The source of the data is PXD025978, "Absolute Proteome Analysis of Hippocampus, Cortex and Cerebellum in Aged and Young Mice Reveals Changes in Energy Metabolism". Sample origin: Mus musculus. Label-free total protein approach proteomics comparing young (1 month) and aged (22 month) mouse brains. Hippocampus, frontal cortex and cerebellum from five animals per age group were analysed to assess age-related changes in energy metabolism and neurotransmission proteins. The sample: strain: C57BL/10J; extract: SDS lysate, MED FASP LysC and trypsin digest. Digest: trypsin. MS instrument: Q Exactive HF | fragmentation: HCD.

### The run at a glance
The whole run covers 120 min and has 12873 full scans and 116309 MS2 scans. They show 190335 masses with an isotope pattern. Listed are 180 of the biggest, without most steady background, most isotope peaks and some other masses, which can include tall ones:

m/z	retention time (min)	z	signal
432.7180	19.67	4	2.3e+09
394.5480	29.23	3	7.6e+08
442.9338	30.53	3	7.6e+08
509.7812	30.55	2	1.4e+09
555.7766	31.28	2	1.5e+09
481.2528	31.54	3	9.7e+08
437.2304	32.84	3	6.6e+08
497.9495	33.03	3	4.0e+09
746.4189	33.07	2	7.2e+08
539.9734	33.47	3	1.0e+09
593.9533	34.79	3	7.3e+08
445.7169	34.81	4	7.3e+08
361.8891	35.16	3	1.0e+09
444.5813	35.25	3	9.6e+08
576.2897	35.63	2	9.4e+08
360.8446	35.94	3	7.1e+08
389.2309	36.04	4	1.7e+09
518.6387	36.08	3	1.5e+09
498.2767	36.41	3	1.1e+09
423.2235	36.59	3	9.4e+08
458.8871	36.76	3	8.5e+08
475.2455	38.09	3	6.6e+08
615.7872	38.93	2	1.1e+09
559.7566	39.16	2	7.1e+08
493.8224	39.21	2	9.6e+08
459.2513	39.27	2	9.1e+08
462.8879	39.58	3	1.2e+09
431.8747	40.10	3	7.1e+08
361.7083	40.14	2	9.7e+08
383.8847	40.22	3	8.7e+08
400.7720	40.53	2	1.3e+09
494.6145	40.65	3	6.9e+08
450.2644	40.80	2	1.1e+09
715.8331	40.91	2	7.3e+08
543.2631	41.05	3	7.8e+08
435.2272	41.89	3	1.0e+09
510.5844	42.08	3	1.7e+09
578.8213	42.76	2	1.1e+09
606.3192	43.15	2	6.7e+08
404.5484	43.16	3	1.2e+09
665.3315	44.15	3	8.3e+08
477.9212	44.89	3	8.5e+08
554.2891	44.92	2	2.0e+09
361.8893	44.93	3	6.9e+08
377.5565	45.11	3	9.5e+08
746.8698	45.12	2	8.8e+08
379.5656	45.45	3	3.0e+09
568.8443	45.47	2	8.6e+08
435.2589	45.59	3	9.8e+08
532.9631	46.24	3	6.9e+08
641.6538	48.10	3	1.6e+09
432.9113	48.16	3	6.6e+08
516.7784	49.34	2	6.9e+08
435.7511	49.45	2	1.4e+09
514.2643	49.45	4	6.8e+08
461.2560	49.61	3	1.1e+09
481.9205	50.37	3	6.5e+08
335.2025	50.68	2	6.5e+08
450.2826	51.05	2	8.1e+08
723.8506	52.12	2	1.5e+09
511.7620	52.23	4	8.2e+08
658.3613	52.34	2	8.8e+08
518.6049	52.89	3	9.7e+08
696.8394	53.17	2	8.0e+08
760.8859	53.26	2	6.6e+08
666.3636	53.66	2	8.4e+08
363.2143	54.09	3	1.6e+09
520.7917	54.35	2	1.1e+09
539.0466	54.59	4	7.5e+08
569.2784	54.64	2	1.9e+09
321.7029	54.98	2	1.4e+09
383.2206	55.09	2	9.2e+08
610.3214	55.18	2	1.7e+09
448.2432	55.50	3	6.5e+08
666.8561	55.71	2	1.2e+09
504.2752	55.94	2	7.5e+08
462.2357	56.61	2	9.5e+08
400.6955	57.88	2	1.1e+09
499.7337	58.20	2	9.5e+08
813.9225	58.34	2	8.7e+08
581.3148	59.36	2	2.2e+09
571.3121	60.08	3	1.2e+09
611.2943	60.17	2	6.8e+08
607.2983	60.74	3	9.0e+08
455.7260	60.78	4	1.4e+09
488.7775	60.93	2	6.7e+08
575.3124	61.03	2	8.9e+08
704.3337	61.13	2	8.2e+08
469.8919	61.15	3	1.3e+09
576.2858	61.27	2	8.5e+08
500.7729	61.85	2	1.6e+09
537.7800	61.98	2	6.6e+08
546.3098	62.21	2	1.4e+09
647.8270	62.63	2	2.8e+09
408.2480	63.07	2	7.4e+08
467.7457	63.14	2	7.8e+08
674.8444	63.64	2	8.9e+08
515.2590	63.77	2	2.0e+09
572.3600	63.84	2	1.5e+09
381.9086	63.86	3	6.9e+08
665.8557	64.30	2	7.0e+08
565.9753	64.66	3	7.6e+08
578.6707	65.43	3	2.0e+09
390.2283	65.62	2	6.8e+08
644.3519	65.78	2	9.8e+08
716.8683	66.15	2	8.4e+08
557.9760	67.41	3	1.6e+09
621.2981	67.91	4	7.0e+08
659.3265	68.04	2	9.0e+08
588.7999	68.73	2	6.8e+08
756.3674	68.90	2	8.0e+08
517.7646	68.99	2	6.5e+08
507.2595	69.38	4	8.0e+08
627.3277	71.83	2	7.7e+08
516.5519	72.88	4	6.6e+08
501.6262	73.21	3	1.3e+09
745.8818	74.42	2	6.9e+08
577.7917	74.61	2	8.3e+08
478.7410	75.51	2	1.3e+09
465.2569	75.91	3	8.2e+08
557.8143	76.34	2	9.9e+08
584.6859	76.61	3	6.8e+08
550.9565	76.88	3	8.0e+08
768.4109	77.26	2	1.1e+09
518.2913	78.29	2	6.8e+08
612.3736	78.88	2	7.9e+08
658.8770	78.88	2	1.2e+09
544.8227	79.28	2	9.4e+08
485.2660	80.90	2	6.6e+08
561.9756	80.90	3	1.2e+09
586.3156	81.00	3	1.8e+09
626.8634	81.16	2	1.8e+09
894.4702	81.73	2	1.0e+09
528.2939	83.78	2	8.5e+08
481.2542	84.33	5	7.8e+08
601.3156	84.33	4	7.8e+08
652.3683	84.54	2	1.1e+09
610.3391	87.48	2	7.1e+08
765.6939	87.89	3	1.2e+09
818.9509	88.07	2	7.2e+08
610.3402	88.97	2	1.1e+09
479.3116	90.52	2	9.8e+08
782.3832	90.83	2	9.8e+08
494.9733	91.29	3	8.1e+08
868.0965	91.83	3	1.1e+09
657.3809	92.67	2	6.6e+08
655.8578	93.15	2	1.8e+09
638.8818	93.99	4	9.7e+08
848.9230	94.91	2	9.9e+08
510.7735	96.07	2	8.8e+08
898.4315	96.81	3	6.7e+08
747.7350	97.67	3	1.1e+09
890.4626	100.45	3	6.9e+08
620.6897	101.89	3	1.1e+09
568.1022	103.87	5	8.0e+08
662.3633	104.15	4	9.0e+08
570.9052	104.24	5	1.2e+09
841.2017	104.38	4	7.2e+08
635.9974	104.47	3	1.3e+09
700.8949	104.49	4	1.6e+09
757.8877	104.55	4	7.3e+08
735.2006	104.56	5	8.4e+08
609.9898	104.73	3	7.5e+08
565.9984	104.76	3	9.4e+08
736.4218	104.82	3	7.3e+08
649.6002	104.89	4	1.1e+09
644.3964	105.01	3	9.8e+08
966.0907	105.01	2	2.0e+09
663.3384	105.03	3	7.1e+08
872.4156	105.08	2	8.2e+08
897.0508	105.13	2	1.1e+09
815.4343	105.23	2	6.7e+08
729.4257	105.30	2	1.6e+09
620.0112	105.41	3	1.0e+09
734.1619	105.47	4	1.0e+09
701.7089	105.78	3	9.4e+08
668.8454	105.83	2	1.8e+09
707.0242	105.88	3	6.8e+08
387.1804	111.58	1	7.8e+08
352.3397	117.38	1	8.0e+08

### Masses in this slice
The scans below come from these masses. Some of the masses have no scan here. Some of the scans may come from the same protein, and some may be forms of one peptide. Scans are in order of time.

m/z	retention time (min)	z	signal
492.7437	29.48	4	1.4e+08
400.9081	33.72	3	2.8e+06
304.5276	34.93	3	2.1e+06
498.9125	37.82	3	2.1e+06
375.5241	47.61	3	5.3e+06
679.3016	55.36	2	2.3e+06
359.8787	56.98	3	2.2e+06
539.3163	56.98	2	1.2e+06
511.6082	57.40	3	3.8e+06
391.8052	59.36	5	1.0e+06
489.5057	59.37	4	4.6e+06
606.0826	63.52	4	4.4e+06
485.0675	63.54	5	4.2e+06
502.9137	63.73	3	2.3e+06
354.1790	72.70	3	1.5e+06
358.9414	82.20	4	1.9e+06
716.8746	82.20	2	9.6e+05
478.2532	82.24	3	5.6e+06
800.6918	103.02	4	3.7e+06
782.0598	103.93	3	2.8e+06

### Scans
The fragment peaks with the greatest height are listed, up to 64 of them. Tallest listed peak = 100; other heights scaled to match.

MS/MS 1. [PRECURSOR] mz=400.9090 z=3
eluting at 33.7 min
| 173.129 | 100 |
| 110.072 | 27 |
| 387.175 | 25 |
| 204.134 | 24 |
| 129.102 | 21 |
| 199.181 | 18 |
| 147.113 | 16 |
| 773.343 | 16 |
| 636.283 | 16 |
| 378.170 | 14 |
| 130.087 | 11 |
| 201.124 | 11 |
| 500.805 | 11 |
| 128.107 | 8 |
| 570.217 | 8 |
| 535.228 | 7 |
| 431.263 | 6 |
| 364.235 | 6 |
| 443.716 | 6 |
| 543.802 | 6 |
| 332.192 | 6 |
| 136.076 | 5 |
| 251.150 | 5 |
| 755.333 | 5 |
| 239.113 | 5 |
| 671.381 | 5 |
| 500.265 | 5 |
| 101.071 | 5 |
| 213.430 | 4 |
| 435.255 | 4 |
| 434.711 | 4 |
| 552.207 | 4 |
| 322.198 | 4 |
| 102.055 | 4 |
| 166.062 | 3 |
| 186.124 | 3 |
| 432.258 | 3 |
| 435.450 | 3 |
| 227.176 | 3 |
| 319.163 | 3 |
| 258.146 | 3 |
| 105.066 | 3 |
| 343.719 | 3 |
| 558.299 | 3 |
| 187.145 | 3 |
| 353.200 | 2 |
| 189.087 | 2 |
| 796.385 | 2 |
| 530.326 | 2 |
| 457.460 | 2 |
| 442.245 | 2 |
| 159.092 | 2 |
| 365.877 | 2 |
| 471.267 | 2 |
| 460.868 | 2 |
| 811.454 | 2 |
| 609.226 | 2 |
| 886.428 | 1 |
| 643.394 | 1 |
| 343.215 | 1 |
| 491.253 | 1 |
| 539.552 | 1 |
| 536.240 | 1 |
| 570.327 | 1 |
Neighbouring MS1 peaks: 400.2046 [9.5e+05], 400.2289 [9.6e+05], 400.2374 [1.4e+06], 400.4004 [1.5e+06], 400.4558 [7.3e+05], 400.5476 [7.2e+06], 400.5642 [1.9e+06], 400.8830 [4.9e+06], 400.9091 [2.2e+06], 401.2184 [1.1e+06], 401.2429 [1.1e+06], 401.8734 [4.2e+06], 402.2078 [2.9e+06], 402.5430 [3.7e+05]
Potential peptides: {"SINRSLVVGQK": "almost certain"}
Protein: Protein-glutamine gamma-glutamyltransferase 2 (Tgm2, P21981)
Annotated peaks: Q immonium at 101.07; y1-H2O at 129.10; y1-NH3 at 130.09; y1 at 147.11; a2 at 173.13; b2 at 201.12; y2-NH3 at 258.15; y3 at 332.19; y4 at 431.26; b4 at 471.27; y9++ at 500.81; y5 at 530.33; b5 at 558.30; b6 at 671.38
Likely interfering peptide: SIIIHTSEDGK/3 at m/z 400.55, with y2 at 204.13; y3 at 319.16; y6 at 636.28; y7 at 773.34; y8 at 886.43

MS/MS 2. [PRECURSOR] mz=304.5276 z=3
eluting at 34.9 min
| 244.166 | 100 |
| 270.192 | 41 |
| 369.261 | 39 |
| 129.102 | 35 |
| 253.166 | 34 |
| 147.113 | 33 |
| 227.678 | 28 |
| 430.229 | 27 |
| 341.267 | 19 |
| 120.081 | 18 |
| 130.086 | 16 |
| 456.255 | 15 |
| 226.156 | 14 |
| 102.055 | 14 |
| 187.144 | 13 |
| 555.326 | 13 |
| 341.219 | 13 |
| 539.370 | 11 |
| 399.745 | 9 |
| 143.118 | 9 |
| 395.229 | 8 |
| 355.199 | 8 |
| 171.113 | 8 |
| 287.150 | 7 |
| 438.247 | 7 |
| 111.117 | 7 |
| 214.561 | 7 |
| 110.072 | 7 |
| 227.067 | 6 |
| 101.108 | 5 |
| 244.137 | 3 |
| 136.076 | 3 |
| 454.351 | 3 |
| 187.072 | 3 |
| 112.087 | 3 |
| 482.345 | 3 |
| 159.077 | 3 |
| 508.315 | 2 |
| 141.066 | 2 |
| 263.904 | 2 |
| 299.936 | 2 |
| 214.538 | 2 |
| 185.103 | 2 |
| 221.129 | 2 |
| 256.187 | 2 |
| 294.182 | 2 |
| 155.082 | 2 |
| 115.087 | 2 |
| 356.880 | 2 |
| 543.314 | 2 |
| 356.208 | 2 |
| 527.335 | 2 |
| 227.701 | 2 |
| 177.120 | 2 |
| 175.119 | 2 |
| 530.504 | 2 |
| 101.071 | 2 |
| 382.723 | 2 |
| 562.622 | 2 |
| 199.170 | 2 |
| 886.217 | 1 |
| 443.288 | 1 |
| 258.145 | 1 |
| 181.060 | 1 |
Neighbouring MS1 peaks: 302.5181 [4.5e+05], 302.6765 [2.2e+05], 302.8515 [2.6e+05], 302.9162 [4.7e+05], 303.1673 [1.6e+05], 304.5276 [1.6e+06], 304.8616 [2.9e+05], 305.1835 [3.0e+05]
Potential peptides: {"IRVLGEPK": "almost certain"}
Protein: Protein-glutamine gamma-glutamyltransferase 2 (Tgm2, P21981)
Annotated peaks: K immonium at 101.11; E immonium at 102.06; R-NH3 immonium at 112.09; y1-H2O at 129.10; y1-NH3 at 130.09; internal LG-CO at 143.12; y1 at 147.11; internal GE-CO at 159.08; internal LG at 171.11; internal GE at 187.07; y2-H2O at 226.16; y2 at 244.17; b2-NH3 at 253.17; b2 at 270.19; a3 at 341.27; y3-H2O at 355.20; b3 at 369.26; y7++ at 399.75; y4 at 430.23; a4 at 454.35; b4 at 482.35; b5 at 539.37; y5 at 543.31

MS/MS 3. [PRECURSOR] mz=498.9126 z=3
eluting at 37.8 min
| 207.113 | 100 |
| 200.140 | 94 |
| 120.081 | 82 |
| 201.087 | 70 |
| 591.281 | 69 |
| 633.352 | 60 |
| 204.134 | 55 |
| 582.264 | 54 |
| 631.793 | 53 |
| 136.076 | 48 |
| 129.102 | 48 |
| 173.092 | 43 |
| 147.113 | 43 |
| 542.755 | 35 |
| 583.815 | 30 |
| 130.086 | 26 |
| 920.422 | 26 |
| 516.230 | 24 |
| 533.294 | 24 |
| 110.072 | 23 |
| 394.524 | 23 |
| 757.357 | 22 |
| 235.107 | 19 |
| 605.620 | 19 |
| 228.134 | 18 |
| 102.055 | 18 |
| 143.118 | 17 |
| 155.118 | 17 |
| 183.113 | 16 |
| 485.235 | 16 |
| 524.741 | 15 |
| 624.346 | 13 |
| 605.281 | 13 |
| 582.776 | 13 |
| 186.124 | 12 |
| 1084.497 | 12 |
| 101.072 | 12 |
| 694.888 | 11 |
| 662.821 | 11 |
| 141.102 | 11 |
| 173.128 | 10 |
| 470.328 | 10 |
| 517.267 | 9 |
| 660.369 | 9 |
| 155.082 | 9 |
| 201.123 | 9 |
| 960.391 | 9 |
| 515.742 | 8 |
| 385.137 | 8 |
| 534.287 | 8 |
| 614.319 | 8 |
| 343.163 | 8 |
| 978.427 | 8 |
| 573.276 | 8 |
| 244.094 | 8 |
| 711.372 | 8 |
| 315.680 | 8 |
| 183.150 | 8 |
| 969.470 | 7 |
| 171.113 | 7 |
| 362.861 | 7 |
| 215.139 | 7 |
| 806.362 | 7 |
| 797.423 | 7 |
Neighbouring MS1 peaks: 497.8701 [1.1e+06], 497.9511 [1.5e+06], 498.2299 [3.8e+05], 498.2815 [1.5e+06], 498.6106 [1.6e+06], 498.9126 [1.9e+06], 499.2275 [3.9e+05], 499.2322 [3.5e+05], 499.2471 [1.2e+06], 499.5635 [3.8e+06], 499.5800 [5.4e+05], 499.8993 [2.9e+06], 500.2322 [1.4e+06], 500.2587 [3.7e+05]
Potential peptides: {"AELPN[Deamidated]GDHAQSGLGK": "almost certain"}
Protein: Brefeldin A-inhibited guanine nucleotide-exchange protein 2 (Arfgef2, A2A5R2)
Annotated peaks: Q immonium at 101.07; E immonium at 102.06; H immonium at 110.07; y1-H2O at 129.10; y1-NH3 at 130.09; y1 at 147.11; a2 at 173.09; y2-H2O at 186.12; b2 at 201.09; y2 at 204.13; internal GLG at 228.13; internal PN[Deamidated]GD at 385.14; y12+++ at 394.52; y11++ at 542.76; y12++ at 591.28; y7 at 660.37; y8 at 797.42; y10 at 969.47; y11 at 1084.50

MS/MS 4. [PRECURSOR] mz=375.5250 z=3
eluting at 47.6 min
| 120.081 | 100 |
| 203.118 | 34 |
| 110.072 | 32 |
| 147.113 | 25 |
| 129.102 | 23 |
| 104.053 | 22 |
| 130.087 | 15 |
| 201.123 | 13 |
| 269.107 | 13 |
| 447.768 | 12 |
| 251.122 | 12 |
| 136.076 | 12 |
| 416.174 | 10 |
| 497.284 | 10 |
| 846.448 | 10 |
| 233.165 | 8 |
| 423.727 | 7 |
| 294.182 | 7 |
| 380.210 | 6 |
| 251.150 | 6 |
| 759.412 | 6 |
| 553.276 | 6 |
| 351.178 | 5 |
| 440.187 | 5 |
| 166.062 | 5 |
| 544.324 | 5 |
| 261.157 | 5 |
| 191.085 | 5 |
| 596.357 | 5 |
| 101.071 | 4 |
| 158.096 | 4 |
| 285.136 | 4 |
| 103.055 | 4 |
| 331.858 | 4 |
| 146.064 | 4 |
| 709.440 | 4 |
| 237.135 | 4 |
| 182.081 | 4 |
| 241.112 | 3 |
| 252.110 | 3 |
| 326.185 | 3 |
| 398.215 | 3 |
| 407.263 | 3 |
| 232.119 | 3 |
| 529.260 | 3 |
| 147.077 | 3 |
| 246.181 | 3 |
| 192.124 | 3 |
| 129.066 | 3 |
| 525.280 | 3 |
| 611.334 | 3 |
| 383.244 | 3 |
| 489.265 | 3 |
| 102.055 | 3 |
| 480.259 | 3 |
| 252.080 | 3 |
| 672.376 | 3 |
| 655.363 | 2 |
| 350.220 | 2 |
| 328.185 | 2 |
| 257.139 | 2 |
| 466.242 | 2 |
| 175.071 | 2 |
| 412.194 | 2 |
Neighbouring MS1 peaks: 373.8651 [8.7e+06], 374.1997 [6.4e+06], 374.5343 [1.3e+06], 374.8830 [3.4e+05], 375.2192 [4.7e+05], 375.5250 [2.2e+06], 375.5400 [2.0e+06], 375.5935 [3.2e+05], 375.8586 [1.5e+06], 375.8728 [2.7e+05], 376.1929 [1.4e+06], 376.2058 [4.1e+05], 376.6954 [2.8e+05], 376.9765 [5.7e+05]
Potential peptides: {"FMSSQHLFK": "almost certain"}
Protein: Brefeldin A-inhibited guanine nucleotide-exchange protein 2 (Arfgef2, A2A5R2)
Annotated peaks: Q immonium at 101.07; M immonium at 104.05; H immonium at 110.07; F immonium at 120.08; y1-H2O at 129.10; y1-NH3 at 130.09; internal SS-CO at 147.08; y1 at 147.11; internal SS at 175.07; internal LF-CO at 233.17; a2 at 251.12; internal HL at 251.15; internal LF at 261.16; y2 at 294.18; y5-NH3++ at 328.19; y6++ at 380.21; internal HLF at 398.22; y3 at 407.26; y7++ at 423.73; internal SSQH at 440.19; internal SQHL at 466.24; y4 at 544.32; y5-NH3 at 655.36; y5 at 672.38; y6 at 759.41; y7 at 846.45

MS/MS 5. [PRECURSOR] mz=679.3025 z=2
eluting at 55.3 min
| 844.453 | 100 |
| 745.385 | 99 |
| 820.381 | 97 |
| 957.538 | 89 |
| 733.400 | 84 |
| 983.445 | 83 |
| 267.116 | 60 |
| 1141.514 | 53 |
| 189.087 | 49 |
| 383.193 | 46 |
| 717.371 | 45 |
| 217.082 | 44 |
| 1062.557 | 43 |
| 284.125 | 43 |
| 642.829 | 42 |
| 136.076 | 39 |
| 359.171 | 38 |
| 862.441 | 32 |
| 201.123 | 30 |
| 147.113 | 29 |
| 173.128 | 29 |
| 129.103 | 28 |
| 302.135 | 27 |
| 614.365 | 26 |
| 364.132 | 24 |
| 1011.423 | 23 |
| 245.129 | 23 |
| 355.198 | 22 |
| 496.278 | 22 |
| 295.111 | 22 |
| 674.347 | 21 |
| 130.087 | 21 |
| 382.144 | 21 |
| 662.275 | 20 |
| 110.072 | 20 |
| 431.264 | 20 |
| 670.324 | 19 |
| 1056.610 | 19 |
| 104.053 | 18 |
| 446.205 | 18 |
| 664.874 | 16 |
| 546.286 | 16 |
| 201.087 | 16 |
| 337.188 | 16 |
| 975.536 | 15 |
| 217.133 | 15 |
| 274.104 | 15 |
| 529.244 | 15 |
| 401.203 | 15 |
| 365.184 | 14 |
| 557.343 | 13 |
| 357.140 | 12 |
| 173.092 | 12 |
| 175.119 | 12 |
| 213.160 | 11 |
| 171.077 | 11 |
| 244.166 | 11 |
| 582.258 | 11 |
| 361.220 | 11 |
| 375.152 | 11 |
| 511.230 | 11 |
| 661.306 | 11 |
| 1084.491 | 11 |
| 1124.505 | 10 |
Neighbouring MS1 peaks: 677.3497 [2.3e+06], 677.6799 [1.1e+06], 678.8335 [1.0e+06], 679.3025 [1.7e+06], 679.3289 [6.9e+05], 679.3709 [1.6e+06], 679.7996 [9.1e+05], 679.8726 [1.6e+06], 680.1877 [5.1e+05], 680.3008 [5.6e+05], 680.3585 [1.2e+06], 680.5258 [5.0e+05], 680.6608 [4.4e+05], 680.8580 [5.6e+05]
Potential peptides: {"SEGTYCCGPVSVR": "highly likely"}
Protein: Protein-glutamine gamma-glutamyltransferase 2 (Tgm2, P21981)
Annotated peaks: Y immonium at 136.08; y1 at 175.12; a2 at 189.09; b2 at 217.08; b3 at 274.10; b4-H2O at 357.14; y3 at 361.22; b4 at 375.15; y5 at 557.34; y6 at 614.37; y7 at 717.37; y8 at 820.38; y9 at 983.45; y10 at 1084.49; y11 at 1141.51

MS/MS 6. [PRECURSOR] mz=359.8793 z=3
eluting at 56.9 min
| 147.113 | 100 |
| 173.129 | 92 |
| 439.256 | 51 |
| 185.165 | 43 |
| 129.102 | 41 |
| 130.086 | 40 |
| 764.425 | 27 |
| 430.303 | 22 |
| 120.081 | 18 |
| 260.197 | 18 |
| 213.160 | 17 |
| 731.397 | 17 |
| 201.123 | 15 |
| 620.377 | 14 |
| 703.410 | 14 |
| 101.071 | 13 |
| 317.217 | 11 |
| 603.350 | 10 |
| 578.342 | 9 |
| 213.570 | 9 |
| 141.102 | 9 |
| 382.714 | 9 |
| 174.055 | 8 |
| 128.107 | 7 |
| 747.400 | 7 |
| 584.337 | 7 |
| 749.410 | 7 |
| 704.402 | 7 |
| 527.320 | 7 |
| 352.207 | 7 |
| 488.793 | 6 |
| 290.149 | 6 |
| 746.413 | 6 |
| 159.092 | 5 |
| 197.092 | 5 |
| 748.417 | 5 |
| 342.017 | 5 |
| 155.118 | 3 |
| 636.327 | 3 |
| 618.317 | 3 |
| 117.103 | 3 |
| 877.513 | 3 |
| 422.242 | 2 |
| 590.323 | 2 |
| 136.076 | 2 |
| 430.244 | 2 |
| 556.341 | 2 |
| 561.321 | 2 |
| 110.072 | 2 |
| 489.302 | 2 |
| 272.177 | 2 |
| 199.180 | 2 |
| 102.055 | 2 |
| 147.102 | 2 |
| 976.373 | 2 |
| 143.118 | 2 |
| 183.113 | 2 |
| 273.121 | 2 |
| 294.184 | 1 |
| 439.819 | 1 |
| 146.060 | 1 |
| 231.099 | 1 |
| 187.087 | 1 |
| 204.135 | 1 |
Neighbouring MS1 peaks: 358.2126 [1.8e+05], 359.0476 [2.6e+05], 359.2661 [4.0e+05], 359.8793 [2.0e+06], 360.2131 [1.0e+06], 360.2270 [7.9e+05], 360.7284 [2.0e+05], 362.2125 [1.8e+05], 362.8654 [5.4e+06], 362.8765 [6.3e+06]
Potential peptides: {"TVLWRAGFK": "almost certain"}
Protein: Brefeldin A-inhibited guanine nucleotide-exchange protein 2 (Arfgef2, A2A5R2)
Annotated peaks: F immonium at 120.08; y1-H2O at 129.10; y1-NH3 at 130.09; y1 at 147.11; W immonium at 159.09; a2 at 173.13; b2-H2O at 183.11; internal VL-CO at 185.17; b2 at 201.12; internal VL at 213.16; y2 at 294.18; y6++ at 382.71; y4 at 422.24; y7++ at 439.26; y8++ at 488.79; y5-NH3 at 561.32; y5 at 578.34; y6-NH3 at 747.40; y6 at 764.43; y7 at 877.51

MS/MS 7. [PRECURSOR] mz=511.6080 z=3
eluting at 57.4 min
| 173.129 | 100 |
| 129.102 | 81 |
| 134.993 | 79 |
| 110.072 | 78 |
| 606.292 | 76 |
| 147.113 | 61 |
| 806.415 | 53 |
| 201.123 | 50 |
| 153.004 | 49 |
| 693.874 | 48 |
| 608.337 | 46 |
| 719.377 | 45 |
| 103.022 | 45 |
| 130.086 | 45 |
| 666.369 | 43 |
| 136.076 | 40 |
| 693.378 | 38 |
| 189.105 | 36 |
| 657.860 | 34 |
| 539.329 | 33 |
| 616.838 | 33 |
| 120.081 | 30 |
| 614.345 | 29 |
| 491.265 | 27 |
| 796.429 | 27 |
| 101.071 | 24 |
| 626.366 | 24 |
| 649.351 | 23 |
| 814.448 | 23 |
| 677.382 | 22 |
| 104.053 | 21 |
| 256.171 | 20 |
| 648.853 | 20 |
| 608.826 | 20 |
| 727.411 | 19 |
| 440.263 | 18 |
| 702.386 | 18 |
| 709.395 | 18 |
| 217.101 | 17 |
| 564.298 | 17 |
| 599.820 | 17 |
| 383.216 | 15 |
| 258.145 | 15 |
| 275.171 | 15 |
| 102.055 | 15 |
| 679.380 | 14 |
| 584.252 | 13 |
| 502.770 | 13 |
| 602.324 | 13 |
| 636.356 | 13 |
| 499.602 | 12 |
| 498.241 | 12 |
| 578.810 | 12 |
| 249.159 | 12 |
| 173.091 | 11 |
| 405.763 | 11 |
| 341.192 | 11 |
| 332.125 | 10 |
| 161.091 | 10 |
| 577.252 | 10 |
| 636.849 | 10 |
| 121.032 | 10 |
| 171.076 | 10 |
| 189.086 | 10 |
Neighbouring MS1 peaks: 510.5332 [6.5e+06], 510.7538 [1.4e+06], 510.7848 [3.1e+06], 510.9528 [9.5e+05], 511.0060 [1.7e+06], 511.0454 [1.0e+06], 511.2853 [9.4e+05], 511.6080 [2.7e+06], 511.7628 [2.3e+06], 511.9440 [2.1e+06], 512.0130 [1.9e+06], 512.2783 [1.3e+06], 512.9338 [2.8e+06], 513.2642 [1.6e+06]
Potential peptides: {"SPRVVSTSLDCLQK": "almost certain"}
Protein: Brefeldin A-inhibited guanine nucleotide-exchange protein 2 (Arfgef2, A2A5R2)
Annotated peaks: Q immonium at 101.07; y1-H2O at 129.10; y1-NH3 at 130.09; y1 at 147.11; y2-NH3 at 258.15; y2 at 275.17; b3 at 341.19; b4 at 440.26; y4 at 491.27; b5 at 539.33; y5 at 606.29; b6 at 626.37; b7-H2O at 709.40; y6 at 719.38; b7 at 727.41; b8-H2O at 796.43; y7 at 806.42; b8 at 814.45

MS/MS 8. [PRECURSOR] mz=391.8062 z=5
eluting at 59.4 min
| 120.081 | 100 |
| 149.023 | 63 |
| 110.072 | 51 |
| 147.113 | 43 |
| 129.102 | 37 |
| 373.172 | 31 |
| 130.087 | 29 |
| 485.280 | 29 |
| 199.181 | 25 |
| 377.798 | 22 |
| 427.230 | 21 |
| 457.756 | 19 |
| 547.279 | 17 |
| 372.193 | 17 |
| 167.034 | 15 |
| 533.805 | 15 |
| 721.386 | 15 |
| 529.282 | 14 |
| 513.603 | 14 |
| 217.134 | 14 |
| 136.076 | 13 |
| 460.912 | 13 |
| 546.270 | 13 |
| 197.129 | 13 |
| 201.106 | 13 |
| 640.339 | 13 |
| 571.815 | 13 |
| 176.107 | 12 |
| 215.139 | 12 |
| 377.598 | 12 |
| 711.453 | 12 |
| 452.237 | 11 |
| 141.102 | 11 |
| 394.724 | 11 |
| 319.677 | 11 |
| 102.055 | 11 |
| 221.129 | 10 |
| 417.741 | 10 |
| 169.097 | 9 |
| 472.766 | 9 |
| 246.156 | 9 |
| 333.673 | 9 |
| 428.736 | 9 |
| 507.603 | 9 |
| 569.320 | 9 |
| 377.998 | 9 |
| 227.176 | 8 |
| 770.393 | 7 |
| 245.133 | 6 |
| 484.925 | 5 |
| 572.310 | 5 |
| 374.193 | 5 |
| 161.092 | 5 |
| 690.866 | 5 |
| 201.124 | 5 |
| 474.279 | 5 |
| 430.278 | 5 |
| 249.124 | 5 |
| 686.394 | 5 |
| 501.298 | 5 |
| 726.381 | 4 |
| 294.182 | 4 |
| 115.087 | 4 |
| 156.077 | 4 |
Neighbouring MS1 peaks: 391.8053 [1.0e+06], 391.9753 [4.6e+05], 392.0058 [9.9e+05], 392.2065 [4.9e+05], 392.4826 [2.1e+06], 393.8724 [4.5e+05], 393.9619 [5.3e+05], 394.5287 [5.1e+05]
Potential peptides: {"APFTSATHLDHVRPMFK": "almost certain"}
Protein: Brefeldin A-inhibited guanine nucleotide-exchange protein 2 (Arfgef2, A2A5R2)
Annotated peaks: H immonium at 110.07; F immonium at 120.08; y1-H2O at 129.10; y1-NH3 at 130.09; a2 at 141.10; y1 at 147.11; b2 at 169.10; y2 at 294.18; y16^5 at 377.60; y16^5 isotope at 377.80; y16^5 2nd isotope at 378.00; y10+++ at 427.23; y7++ at 457.76; y11+++ at 460.91; y13+++ at 513.60; y9++ at 571.82; y10++ at 640.34; y11++ at 690.87; y12++ at 726.38

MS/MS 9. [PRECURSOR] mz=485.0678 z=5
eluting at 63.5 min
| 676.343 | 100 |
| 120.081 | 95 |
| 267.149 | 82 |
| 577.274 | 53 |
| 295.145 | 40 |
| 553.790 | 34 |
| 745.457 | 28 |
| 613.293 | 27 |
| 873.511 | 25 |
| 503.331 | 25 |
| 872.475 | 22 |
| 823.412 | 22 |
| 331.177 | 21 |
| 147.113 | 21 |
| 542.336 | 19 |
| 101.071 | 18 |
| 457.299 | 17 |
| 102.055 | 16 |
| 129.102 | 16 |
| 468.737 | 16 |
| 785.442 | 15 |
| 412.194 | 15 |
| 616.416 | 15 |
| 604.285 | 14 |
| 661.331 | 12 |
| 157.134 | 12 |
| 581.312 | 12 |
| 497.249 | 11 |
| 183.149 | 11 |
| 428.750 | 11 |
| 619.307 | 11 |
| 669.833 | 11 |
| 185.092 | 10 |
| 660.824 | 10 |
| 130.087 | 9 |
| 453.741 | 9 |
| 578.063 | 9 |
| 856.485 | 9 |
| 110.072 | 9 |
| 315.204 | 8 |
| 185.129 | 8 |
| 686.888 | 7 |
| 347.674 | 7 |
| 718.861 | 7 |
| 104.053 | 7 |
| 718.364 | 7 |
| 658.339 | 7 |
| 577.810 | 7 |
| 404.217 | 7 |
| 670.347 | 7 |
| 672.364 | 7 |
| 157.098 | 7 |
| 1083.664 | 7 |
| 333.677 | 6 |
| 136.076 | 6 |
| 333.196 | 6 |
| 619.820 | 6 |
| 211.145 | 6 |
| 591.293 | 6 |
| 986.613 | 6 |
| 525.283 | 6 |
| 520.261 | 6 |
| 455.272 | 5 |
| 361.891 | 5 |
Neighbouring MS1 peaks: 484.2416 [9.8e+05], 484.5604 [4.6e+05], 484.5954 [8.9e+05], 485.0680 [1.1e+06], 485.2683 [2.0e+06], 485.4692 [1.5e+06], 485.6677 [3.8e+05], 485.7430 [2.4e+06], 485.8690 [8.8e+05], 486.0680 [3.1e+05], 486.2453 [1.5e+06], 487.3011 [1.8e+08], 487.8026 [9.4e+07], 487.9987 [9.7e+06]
Potential peptides: {"IAQGRSGHELGMTPLQELSLRK": "almost certain"}
Protein: Brefeldin A-inhibited guanine nucleotide-exchange protein 2 (Arfgef2, A2A5R2)
Annotated peaks: Q immonium at 101.07; E immonium at 102.06; M immonium at 104.05; H immonium at 110.07; y1-H2O at 129.10; y1-NH3 at 130.09; y1 at 147.11; a2 at 157.13; b2 at 185.13; y9+++ at 361.89; b8++ at 404.22; y7-NH3++ at 428.75; b9++ at 468.74; y4 at 503.33; b10++ at 525.28; y9++ at 542.34; b11++ at 553.79; y5 at 616.42; b12++ at 619.31; b13-H2O++ at 660.82; b13-NH3++ at 661.33; b13++ at 669.83; y12++ at 686.89; b14++ at 718.36; b14++ isotope at 718.86; y6 at 745.46; y7-NH3 at 856.49; y7 at 873.51; y8 at 986.61; y9 at 1083.66

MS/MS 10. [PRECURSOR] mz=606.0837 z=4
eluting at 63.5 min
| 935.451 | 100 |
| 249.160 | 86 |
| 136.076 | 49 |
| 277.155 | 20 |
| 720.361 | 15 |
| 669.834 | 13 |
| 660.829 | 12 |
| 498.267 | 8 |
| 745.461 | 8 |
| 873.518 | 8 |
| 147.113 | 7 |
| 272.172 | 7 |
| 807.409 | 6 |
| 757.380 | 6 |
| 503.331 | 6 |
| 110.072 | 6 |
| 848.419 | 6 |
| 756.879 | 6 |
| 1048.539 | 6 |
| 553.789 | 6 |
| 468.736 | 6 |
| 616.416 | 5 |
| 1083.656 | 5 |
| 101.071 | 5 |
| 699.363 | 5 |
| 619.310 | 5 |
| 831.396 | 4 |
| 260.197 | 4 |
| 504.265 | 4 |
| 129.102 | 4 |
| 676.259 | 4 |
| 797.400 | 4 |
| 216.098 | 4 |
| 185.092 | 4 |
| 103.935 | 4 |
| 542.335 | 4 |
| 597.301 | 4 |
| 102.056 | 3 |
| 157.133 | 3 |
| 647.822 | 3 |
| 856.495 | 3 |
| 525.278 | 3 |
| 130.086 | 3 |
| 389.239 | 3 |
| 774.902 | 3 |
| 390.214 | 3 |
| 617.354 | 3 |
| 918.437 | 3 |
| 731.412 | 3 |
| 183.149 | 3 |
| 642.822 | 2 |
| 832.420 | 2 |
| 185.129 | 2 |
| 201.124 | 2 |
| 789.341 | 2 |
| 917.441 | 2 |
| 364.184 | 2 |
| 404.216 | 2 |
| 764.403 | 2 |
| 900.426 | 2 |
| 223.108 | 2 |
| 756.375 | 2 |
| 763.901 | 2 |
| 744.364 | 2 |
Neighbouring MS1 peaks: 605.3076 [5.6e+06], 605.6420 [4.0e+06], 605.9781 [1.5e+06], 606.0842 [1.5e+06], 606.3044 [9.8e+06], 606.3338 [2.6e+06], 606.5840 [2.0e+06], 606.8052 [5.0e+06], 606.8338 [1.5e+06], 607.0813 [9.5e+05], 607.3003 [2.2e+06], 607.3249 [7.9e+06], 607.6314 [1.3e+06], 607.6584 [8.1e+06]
Same neutral mass as scan 9, at another charge and at about the same time. The peaks in common include that scan's b13++, y1, y4, y5, y6, y7, y9 and y9++.
Potential peptides: {"IAQGRSGHELGMTPLQELSLRK": "almost certain"}
Protein: Brefeldin A-inhibited guanine nucleotide-exchange protein 2 (Arfgef2, A2A5R2)
Annotated peaks: Q immonium at 101.07; E immonium at 102.06; H immonium at 110.07; y1-H2O at 129.10; y1-NH3 at 130.09; y1 at 147.11; a2 at 157.13; b2 at 185.13; y6+++ at 249.16; b8++ at 404.22; b9++ at 468.74; y4 at 503.33; b10++ at 525.28; y9++ at 542.34; b11++ at 553.79; y5 at 616.42; b12++ at 619.31; b13-H2O++ at 660.83; b13++ at 669.83; y6 at 745.46; b15++ at 774.90; y7-NH3 at 856.50; y7 at 873.52; y9 at 1083.66
Likely interfering peptide: YISQCIDEIK/2 at m/z 606.31, with y2 at 260.20; b2 at 277.16; y3 at 389.24; y4 at 504.27; y5 at 617.35; y6 at 720.36; y7 at 848.42; y8 at 935.45; y9 at 1048.54

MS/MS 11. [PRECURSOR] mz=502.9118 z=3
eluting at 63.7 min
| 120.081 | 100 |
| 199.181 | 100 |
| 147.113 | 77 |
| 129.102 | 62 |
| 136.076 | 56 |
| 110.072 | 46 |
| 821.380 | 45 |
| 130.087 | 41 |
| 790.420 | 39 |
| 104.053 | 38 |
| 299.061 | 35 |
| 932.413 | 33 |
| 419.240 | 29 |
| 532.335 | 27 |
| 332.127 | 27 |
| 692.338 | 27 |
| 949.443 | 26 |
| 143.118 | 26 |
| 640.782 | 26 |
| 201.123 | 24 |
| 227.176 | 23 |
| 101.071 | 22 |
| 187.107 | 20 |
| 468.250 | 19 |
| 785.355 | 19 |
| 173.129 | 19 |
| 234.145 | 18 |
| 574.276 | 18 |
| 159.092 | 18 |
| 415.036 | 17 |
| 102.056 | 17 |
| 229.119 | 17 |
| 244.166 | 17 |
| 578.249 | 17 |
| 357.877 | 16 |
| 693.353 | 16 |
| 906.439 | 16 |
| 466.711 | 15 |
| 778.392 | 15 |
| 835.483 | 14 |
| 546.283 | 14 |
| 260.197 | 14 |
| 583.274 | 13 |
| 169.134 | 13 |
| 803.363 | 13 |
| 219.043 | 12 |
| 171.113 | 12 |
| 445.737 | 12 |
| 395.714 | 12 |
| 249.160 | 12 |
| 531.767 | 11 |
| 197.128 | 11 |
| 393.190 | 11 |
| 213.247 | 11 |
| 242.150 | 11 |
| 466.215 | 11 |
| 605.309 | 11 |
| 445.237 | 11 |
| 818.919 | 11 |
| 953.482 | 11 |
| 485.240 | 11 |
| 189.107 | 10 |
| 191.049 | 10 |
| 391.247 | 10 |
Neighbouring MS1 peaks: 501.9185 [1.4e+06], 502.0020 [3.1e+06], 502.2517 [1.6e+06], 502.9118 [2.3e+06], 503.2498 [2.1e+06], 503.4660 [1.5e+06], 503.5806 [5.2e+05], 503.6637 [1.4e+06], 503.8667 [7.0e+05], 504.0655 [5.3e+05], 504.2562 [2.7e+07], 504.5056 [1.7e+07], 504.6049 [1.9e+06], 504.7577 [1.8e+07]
Potential peptides: {"LLDCLQESHSFSK": "highly likely"}
Protein: Brefeldin A-inhibited guanine nucleotide-exchange protein 2 (Arfgef2, A2A5R2)
Annotated peaks: Q immonium at 101.07; E immonium at 102.06; H immonium at 110.07; F immonium at 120.08; y1-H2O at 129.10; y1-NH3 at 130.09; y1 at 147.11; internal DC-CO at 191.05; a2 at 199.18; internal LD-CO at 201.12; internal DC at 219.04; b2 at 227.18; internal LD at 229.12; y2 at 234.15; internal LQ at 242.15; internal LDC at 332.13; y8-H2O++ at 466.22; y8-NH3++ at 466.71; y4 at 468.25; y9++ at 531.77; y10++ at 583.27; y5 at 605.31; y11++ at 640.78; y6 at 692.34; y7-H2O at 803.36; y7 at 821.38; y8-NH3 at 932.41; y8 at 949.44

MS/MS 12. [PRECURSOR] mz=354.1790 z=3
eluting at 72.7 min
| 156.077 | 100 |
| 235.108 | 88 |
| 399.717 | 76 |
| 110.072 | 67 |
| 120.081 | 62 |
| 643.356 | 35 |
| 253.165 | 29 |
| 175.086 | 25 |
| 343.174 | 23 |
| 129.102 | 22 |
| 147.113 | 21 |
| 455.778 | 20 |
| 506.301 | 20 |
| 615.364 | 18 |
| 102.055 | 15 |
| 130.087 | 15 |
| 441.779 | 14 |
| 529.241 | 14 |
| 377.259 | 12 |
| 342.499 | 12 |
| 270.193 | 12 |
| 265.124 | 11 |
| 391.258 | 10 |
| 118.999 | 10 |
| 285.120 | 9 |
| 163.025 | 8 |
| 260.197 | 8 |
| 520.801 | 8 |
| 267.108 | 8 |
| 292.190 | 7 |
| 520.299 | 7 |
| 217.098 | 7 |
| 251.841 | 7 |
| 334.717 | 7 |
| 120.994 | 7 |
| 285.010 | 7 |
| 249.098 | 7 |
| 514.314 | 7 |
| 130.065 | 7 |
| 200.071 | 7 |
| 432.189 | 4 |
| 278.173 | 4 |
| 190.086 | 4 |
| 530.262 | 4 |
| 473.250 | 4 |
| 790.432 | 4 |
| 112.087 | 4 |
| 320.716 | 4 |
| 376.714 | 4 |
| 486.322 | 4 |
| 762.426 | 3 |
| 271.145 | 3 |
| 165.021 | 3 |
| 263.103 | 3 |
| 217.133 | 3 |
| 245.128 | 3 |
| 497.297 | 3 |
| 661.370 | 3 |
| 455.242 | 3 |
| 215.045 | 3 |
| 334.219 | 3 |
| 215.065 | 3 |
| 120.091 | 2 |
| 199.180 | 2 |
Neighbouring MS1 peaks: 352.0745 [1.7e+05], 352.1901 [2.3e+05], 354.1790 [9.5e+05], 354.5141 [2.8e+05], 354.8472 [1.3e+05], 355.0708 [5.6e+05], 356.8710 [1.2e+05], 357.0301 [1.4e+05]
Potential peptides: {"DFLRPFEH": "almost certain"}
Protein: Brefeldin A-inhibited guanine nucleotide-exchange protein 2 (Arfgef2, A2A5R2) (or a close relative)
Annotated peaks: E immonium at 102.06; H immonium at 110.07; R-NH3 immonium at 112.09; F immonium at 120.08; y1 at 156.08; internal PF-CO at 217.13; a2 at 235.11; internal PF at 245.13; b2 at 263.10; y4++ at 265.12; y2-H2O at 267.11; internal LR at 270.19; y2 at 285.12; y5++ at 343.17; y6++ at 399.72; y3 at 432.19; y7++ at 473.25; internal FLRP at 514.31; y4 at 529.24

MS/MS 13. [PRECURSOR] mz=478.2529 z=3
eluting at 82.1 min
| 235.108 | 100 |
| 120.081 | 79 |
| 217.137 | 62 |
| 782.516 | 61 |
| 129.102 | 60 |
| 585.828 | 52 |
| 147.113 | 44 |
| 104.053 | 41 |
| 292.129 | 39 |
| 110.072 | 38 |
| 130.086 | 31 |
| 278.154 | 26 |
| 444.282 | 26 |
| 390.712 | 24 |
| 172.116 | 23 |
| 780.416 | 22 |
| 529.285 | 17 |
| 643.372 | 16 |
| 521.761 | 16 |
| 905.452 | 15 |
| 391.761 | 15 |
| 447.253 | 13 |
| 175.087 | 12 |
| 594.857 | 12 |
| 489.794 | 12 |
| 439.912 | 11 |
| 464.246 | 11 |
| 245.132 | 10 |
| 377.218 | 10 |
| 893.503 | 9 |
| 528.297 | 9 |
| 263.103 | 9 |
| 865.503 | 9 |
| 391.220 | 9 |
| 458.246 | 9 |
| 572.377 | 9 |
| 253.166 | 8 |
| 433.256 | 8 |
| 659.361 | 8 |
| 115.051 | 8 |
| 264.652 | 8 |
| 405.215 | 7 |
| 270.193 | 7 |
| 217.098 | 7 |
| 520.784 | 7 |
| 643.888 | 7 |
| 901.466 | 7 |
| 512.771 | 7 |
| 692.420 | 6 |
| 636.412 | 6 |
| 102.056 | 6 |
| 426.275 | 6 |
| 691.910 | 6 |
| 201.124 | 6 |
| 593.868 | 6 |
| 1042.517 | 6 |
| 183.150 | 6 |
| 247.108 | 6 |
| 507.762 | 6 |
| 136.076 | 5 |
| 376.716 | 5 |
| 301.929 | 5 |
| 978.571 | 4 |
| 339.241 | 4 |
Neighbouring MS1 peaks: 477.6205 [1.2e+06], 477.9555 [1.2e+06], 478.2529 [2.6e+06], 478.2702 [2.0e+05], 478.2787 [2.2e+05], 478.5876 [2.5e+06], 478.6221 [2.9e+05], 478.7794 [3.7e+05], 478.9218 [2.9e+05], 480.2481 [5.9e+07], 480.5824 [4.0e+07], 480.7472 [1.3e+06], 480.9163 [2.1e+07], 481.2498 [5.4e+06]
Against scan 12, this peptide measures about 372.22 Da heavier. The peaks in common include scan 12's b2. Shifted by that mass, divided by the ion's charge: scan 12's y1 to 528.30 (y4 here), y4 to 901.47 (y7 here), y5++ to 529.29 (y8++ here), y6++ to 585.83 (y9++ here), y7++ to 659.36 (y10++ here).
Potential peptides: {"DFLRPFEHIMK": "almost certain"}
Protein: Brefeldin A-inhibited guanine nucleotide-exchange protein 2 (Arfgef2, A2A5R2) (or a close relative)
Annotated peaks: E immonium at 102.06; M immonium at 104.05; H immonium at 110.07; F immonium at 120.08; y1-H2O at 129.10; y1-NH3 at 130.09; y1 at 147.11; internal IM-CO at 217.14; a2 at 235.11; internal IM at 245.13; b2 at 263.10; y4++ at 264.65; internal LR at 270.19; y2 at 278.15; y10+++ at 439.91; b8++ at 521.76; y4 at 528.30; y8++ at 529.29; y9++ at 585.83; y10++ at 659.36; y7 at 901.47; b7 at 905.45; b8 at 1042.52

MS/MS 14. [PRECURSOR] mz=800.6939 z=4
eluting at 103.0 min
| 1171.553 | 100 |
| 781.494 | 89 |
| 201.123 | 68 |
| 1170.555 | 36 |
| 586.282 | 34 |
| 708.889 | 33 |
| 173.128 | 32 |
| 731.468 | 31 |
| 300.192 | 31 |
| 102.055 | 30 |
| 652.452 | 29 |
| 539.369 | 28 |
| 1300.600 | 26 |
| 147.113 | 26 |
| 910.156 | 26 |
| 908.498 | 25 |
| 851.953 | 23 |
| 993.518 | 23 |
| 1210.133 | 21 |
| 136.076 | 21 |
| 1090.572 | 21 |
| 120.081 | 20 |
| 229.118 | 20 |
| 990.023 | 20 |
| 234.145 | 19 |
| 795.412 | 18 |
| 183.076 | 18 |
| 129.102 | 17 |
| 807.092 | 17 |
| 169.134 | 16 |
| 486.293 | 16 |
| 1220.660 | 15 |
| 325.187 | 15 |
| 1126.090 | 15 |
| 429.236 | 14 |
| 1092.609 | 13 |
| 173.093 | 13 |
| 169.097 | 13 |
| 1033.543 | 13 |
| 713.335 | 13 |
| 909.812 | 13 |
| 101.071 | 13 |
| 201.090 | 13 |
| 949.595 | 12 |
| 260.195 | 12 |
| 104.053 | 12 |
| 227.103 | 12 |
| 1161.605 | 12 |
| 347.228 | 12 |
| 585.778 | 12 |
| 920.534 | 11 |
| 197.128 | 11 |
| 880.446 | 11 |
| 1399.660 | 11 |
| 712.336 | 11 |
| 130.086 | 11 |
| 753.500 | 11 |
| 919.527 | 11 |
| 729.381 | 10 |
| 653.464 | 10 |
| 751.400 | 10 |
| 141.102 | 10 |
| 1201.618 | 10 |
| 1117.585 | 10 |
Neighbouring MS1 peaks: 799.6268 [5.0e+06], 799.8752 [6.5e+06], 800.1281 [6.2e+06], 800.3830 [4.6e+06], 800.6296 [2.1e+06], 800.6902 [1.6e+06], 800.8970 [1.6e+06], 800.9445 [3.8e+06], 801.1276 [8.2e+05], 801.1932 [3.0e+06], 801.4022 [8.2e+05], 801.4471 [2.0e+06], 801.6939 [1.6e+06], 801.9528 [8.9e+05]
Potential peptides: {"VRGLLIEPAANSYLLAERDLYLENPEIK": "almost certain"}
Protein: Protein-glutamine gamma-glutamyltransferase 2 (Tgm2, P21981)
Annotated peaks: E immonium at 102.06; y1-H2O at 129.10; y1-NH3 at 130.09; Y immonium at 136.08; y1 at 147.11; y2 at 260.20; y4 at 486.29; b5 at 539.37; b6 at 652.45; y6 at 729.38; a7 at 753.50; b7 at 781.49; y13++ at 795.41; y21+++ at 807.09; y14++ at 851.95; y15++ at 908.50; b9 at 949.60; y16++ at 990.02; y17++ at 1033.54; y18++ at 1090.57; y19-NH3++ at 1117.59; y19++ at 1126.09; y20++ at 1161.61; y21-NH3++ at 1201.62; y21++ at 1210.13

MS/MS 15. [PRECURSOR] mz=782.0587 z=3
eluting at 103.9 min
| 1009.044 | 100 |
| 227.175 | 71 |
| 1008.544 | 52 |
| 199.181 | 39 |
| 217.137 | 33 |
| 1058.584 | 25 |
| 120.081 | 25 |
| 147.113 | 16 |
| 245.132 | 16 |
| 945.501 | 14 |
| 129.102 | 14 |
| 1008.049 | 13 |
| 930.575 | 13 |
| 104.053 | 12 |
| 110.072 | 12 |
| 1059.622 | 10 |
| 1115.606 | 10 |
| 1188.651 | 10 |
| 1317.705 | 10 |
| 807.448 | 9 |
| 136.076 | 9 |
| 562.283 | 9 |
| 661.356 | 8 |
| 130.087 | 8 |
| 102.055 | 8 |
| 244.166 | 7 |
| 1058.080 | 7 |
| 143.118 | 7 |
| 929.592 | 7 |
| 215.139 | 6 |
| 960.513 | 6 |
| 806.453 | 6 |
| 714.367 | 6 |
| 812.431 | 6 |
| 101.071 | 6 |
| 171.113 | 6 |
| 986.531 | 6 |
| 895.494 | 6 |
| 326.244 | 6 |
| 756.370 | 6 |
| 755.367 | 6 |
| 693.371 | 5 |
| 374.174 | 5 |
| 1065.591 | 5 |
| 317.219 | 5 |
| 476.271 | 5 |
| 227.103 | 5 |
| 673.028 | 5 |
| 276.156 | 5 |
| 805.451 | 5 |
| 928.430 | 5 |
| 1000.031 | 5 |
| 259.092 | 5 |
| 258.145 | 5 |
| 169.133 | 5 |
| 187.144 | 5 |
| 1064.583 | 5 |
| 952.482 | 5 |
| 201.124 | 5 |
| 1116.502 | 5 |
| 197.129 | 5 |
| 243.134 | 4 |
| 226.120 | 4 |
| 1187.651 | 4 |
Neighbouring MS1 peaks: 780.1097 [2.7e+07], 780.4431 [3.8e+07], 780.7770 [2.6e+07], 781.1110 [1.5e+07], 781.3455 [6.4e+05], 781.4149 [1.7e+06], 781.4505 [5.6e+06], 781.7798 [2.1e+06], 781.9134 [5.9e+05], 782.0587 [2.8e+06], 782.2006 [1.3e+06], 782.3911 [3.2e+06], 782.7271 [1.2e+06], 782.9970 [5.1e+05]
Potential peptides: {"GHSLAGEEFMGLGLGNLVSGGVDK": "highly likely"}
Protein: Brefeldin A-inhibited guanine nucleotide-exchange protein 2 (Arfgef2, A2A5R2)
Annotated peaks: E immonium at 102.06; M immonium at 104.05; H immonium at 110.07; F immonium at 120.08; y1-H2O at 129.10; y1-NH3 at 130.09; y1 at 147.11; y6 at 562.28; y7 at 661.36; y10 at 945.50; y11 at 1058.58; y12 at 1115.61

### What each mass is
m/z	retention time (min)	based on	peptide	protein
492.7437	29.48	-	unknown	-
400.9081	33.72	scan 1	SINRSLVVGQK	Tgm2
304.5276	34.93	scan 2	IRVLGEPK	Tgm2
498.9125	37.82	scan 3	AELPN[Deamidated]GDHAQSGLGK	Arfgef2
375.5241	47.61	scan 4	FMSSQHLFK	Arfgef2
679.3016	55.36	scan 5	SEGTYCCGPVSVR	Tgm2
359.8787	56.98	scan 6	TVLWRAGFK	Arfgef2
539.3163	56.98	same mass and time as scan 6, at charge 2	TVLWRAGFK	Arfgef2
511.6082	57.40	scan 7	SPRVVSTSLDCLQK	Arfgef2
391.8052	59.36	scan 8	APFTSATHLDHVRPMFK	Arfgef2
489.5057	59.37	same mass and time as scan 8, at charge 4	APFTSATHLDHVRPMFK	Arfgef2
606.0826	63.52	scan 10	IAQGRSGHELGMTPLQELSLRK	Arfgef2
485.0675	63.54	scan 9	IAQGRSGHELGMTPLQELSLRK	Arfgef2
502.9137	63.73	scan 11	LLDCLQESHSFSK	Arfgef2
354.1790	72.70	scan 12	DFLRPFEH	Arfgef2 (or a close relative)
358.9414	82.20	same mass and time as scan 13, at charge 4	DFLRPFEHIMK	Arfgef2 (or a close relative)
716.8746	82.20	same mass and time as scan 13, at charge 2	DFLRPFEHIMK	Arfgef2 (or a close relative)
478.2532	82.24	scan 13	DFLRPFEHIMK	Arfgef2 (or a close relative)
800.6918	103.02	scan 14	VRGLLIEPAANSYLLAERDLYLENPEIK	Tgm2
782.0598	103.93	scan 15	GHSLAGEEFMGLGLGNLVSGGVDK	Arfgef2

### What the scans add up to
- Scans 1, 2, 5 and 14: 4 peptides of Protein-glutamine gamma-glutamyltransferase 2 (Tgm2, P21981). These scans cover residues 365-377, 415-425 and 562-597 of its 686 residues.
- Scans 3, 4, 6, 7, 8, 9, 10, 11, 12, 13 and 15: 10 peptides of Brefeldin A-inhibited guanine nucleotide-exchange protein 2 (Arfgef2, A2A5R2). These scans cover residues 80-93, 248-262, 547-568, 886-902, 1034-1057, 1189-1199, 1612-1633 and 1643-1651 of its 1792 residues. 2 of the peptides could also come from a close relative.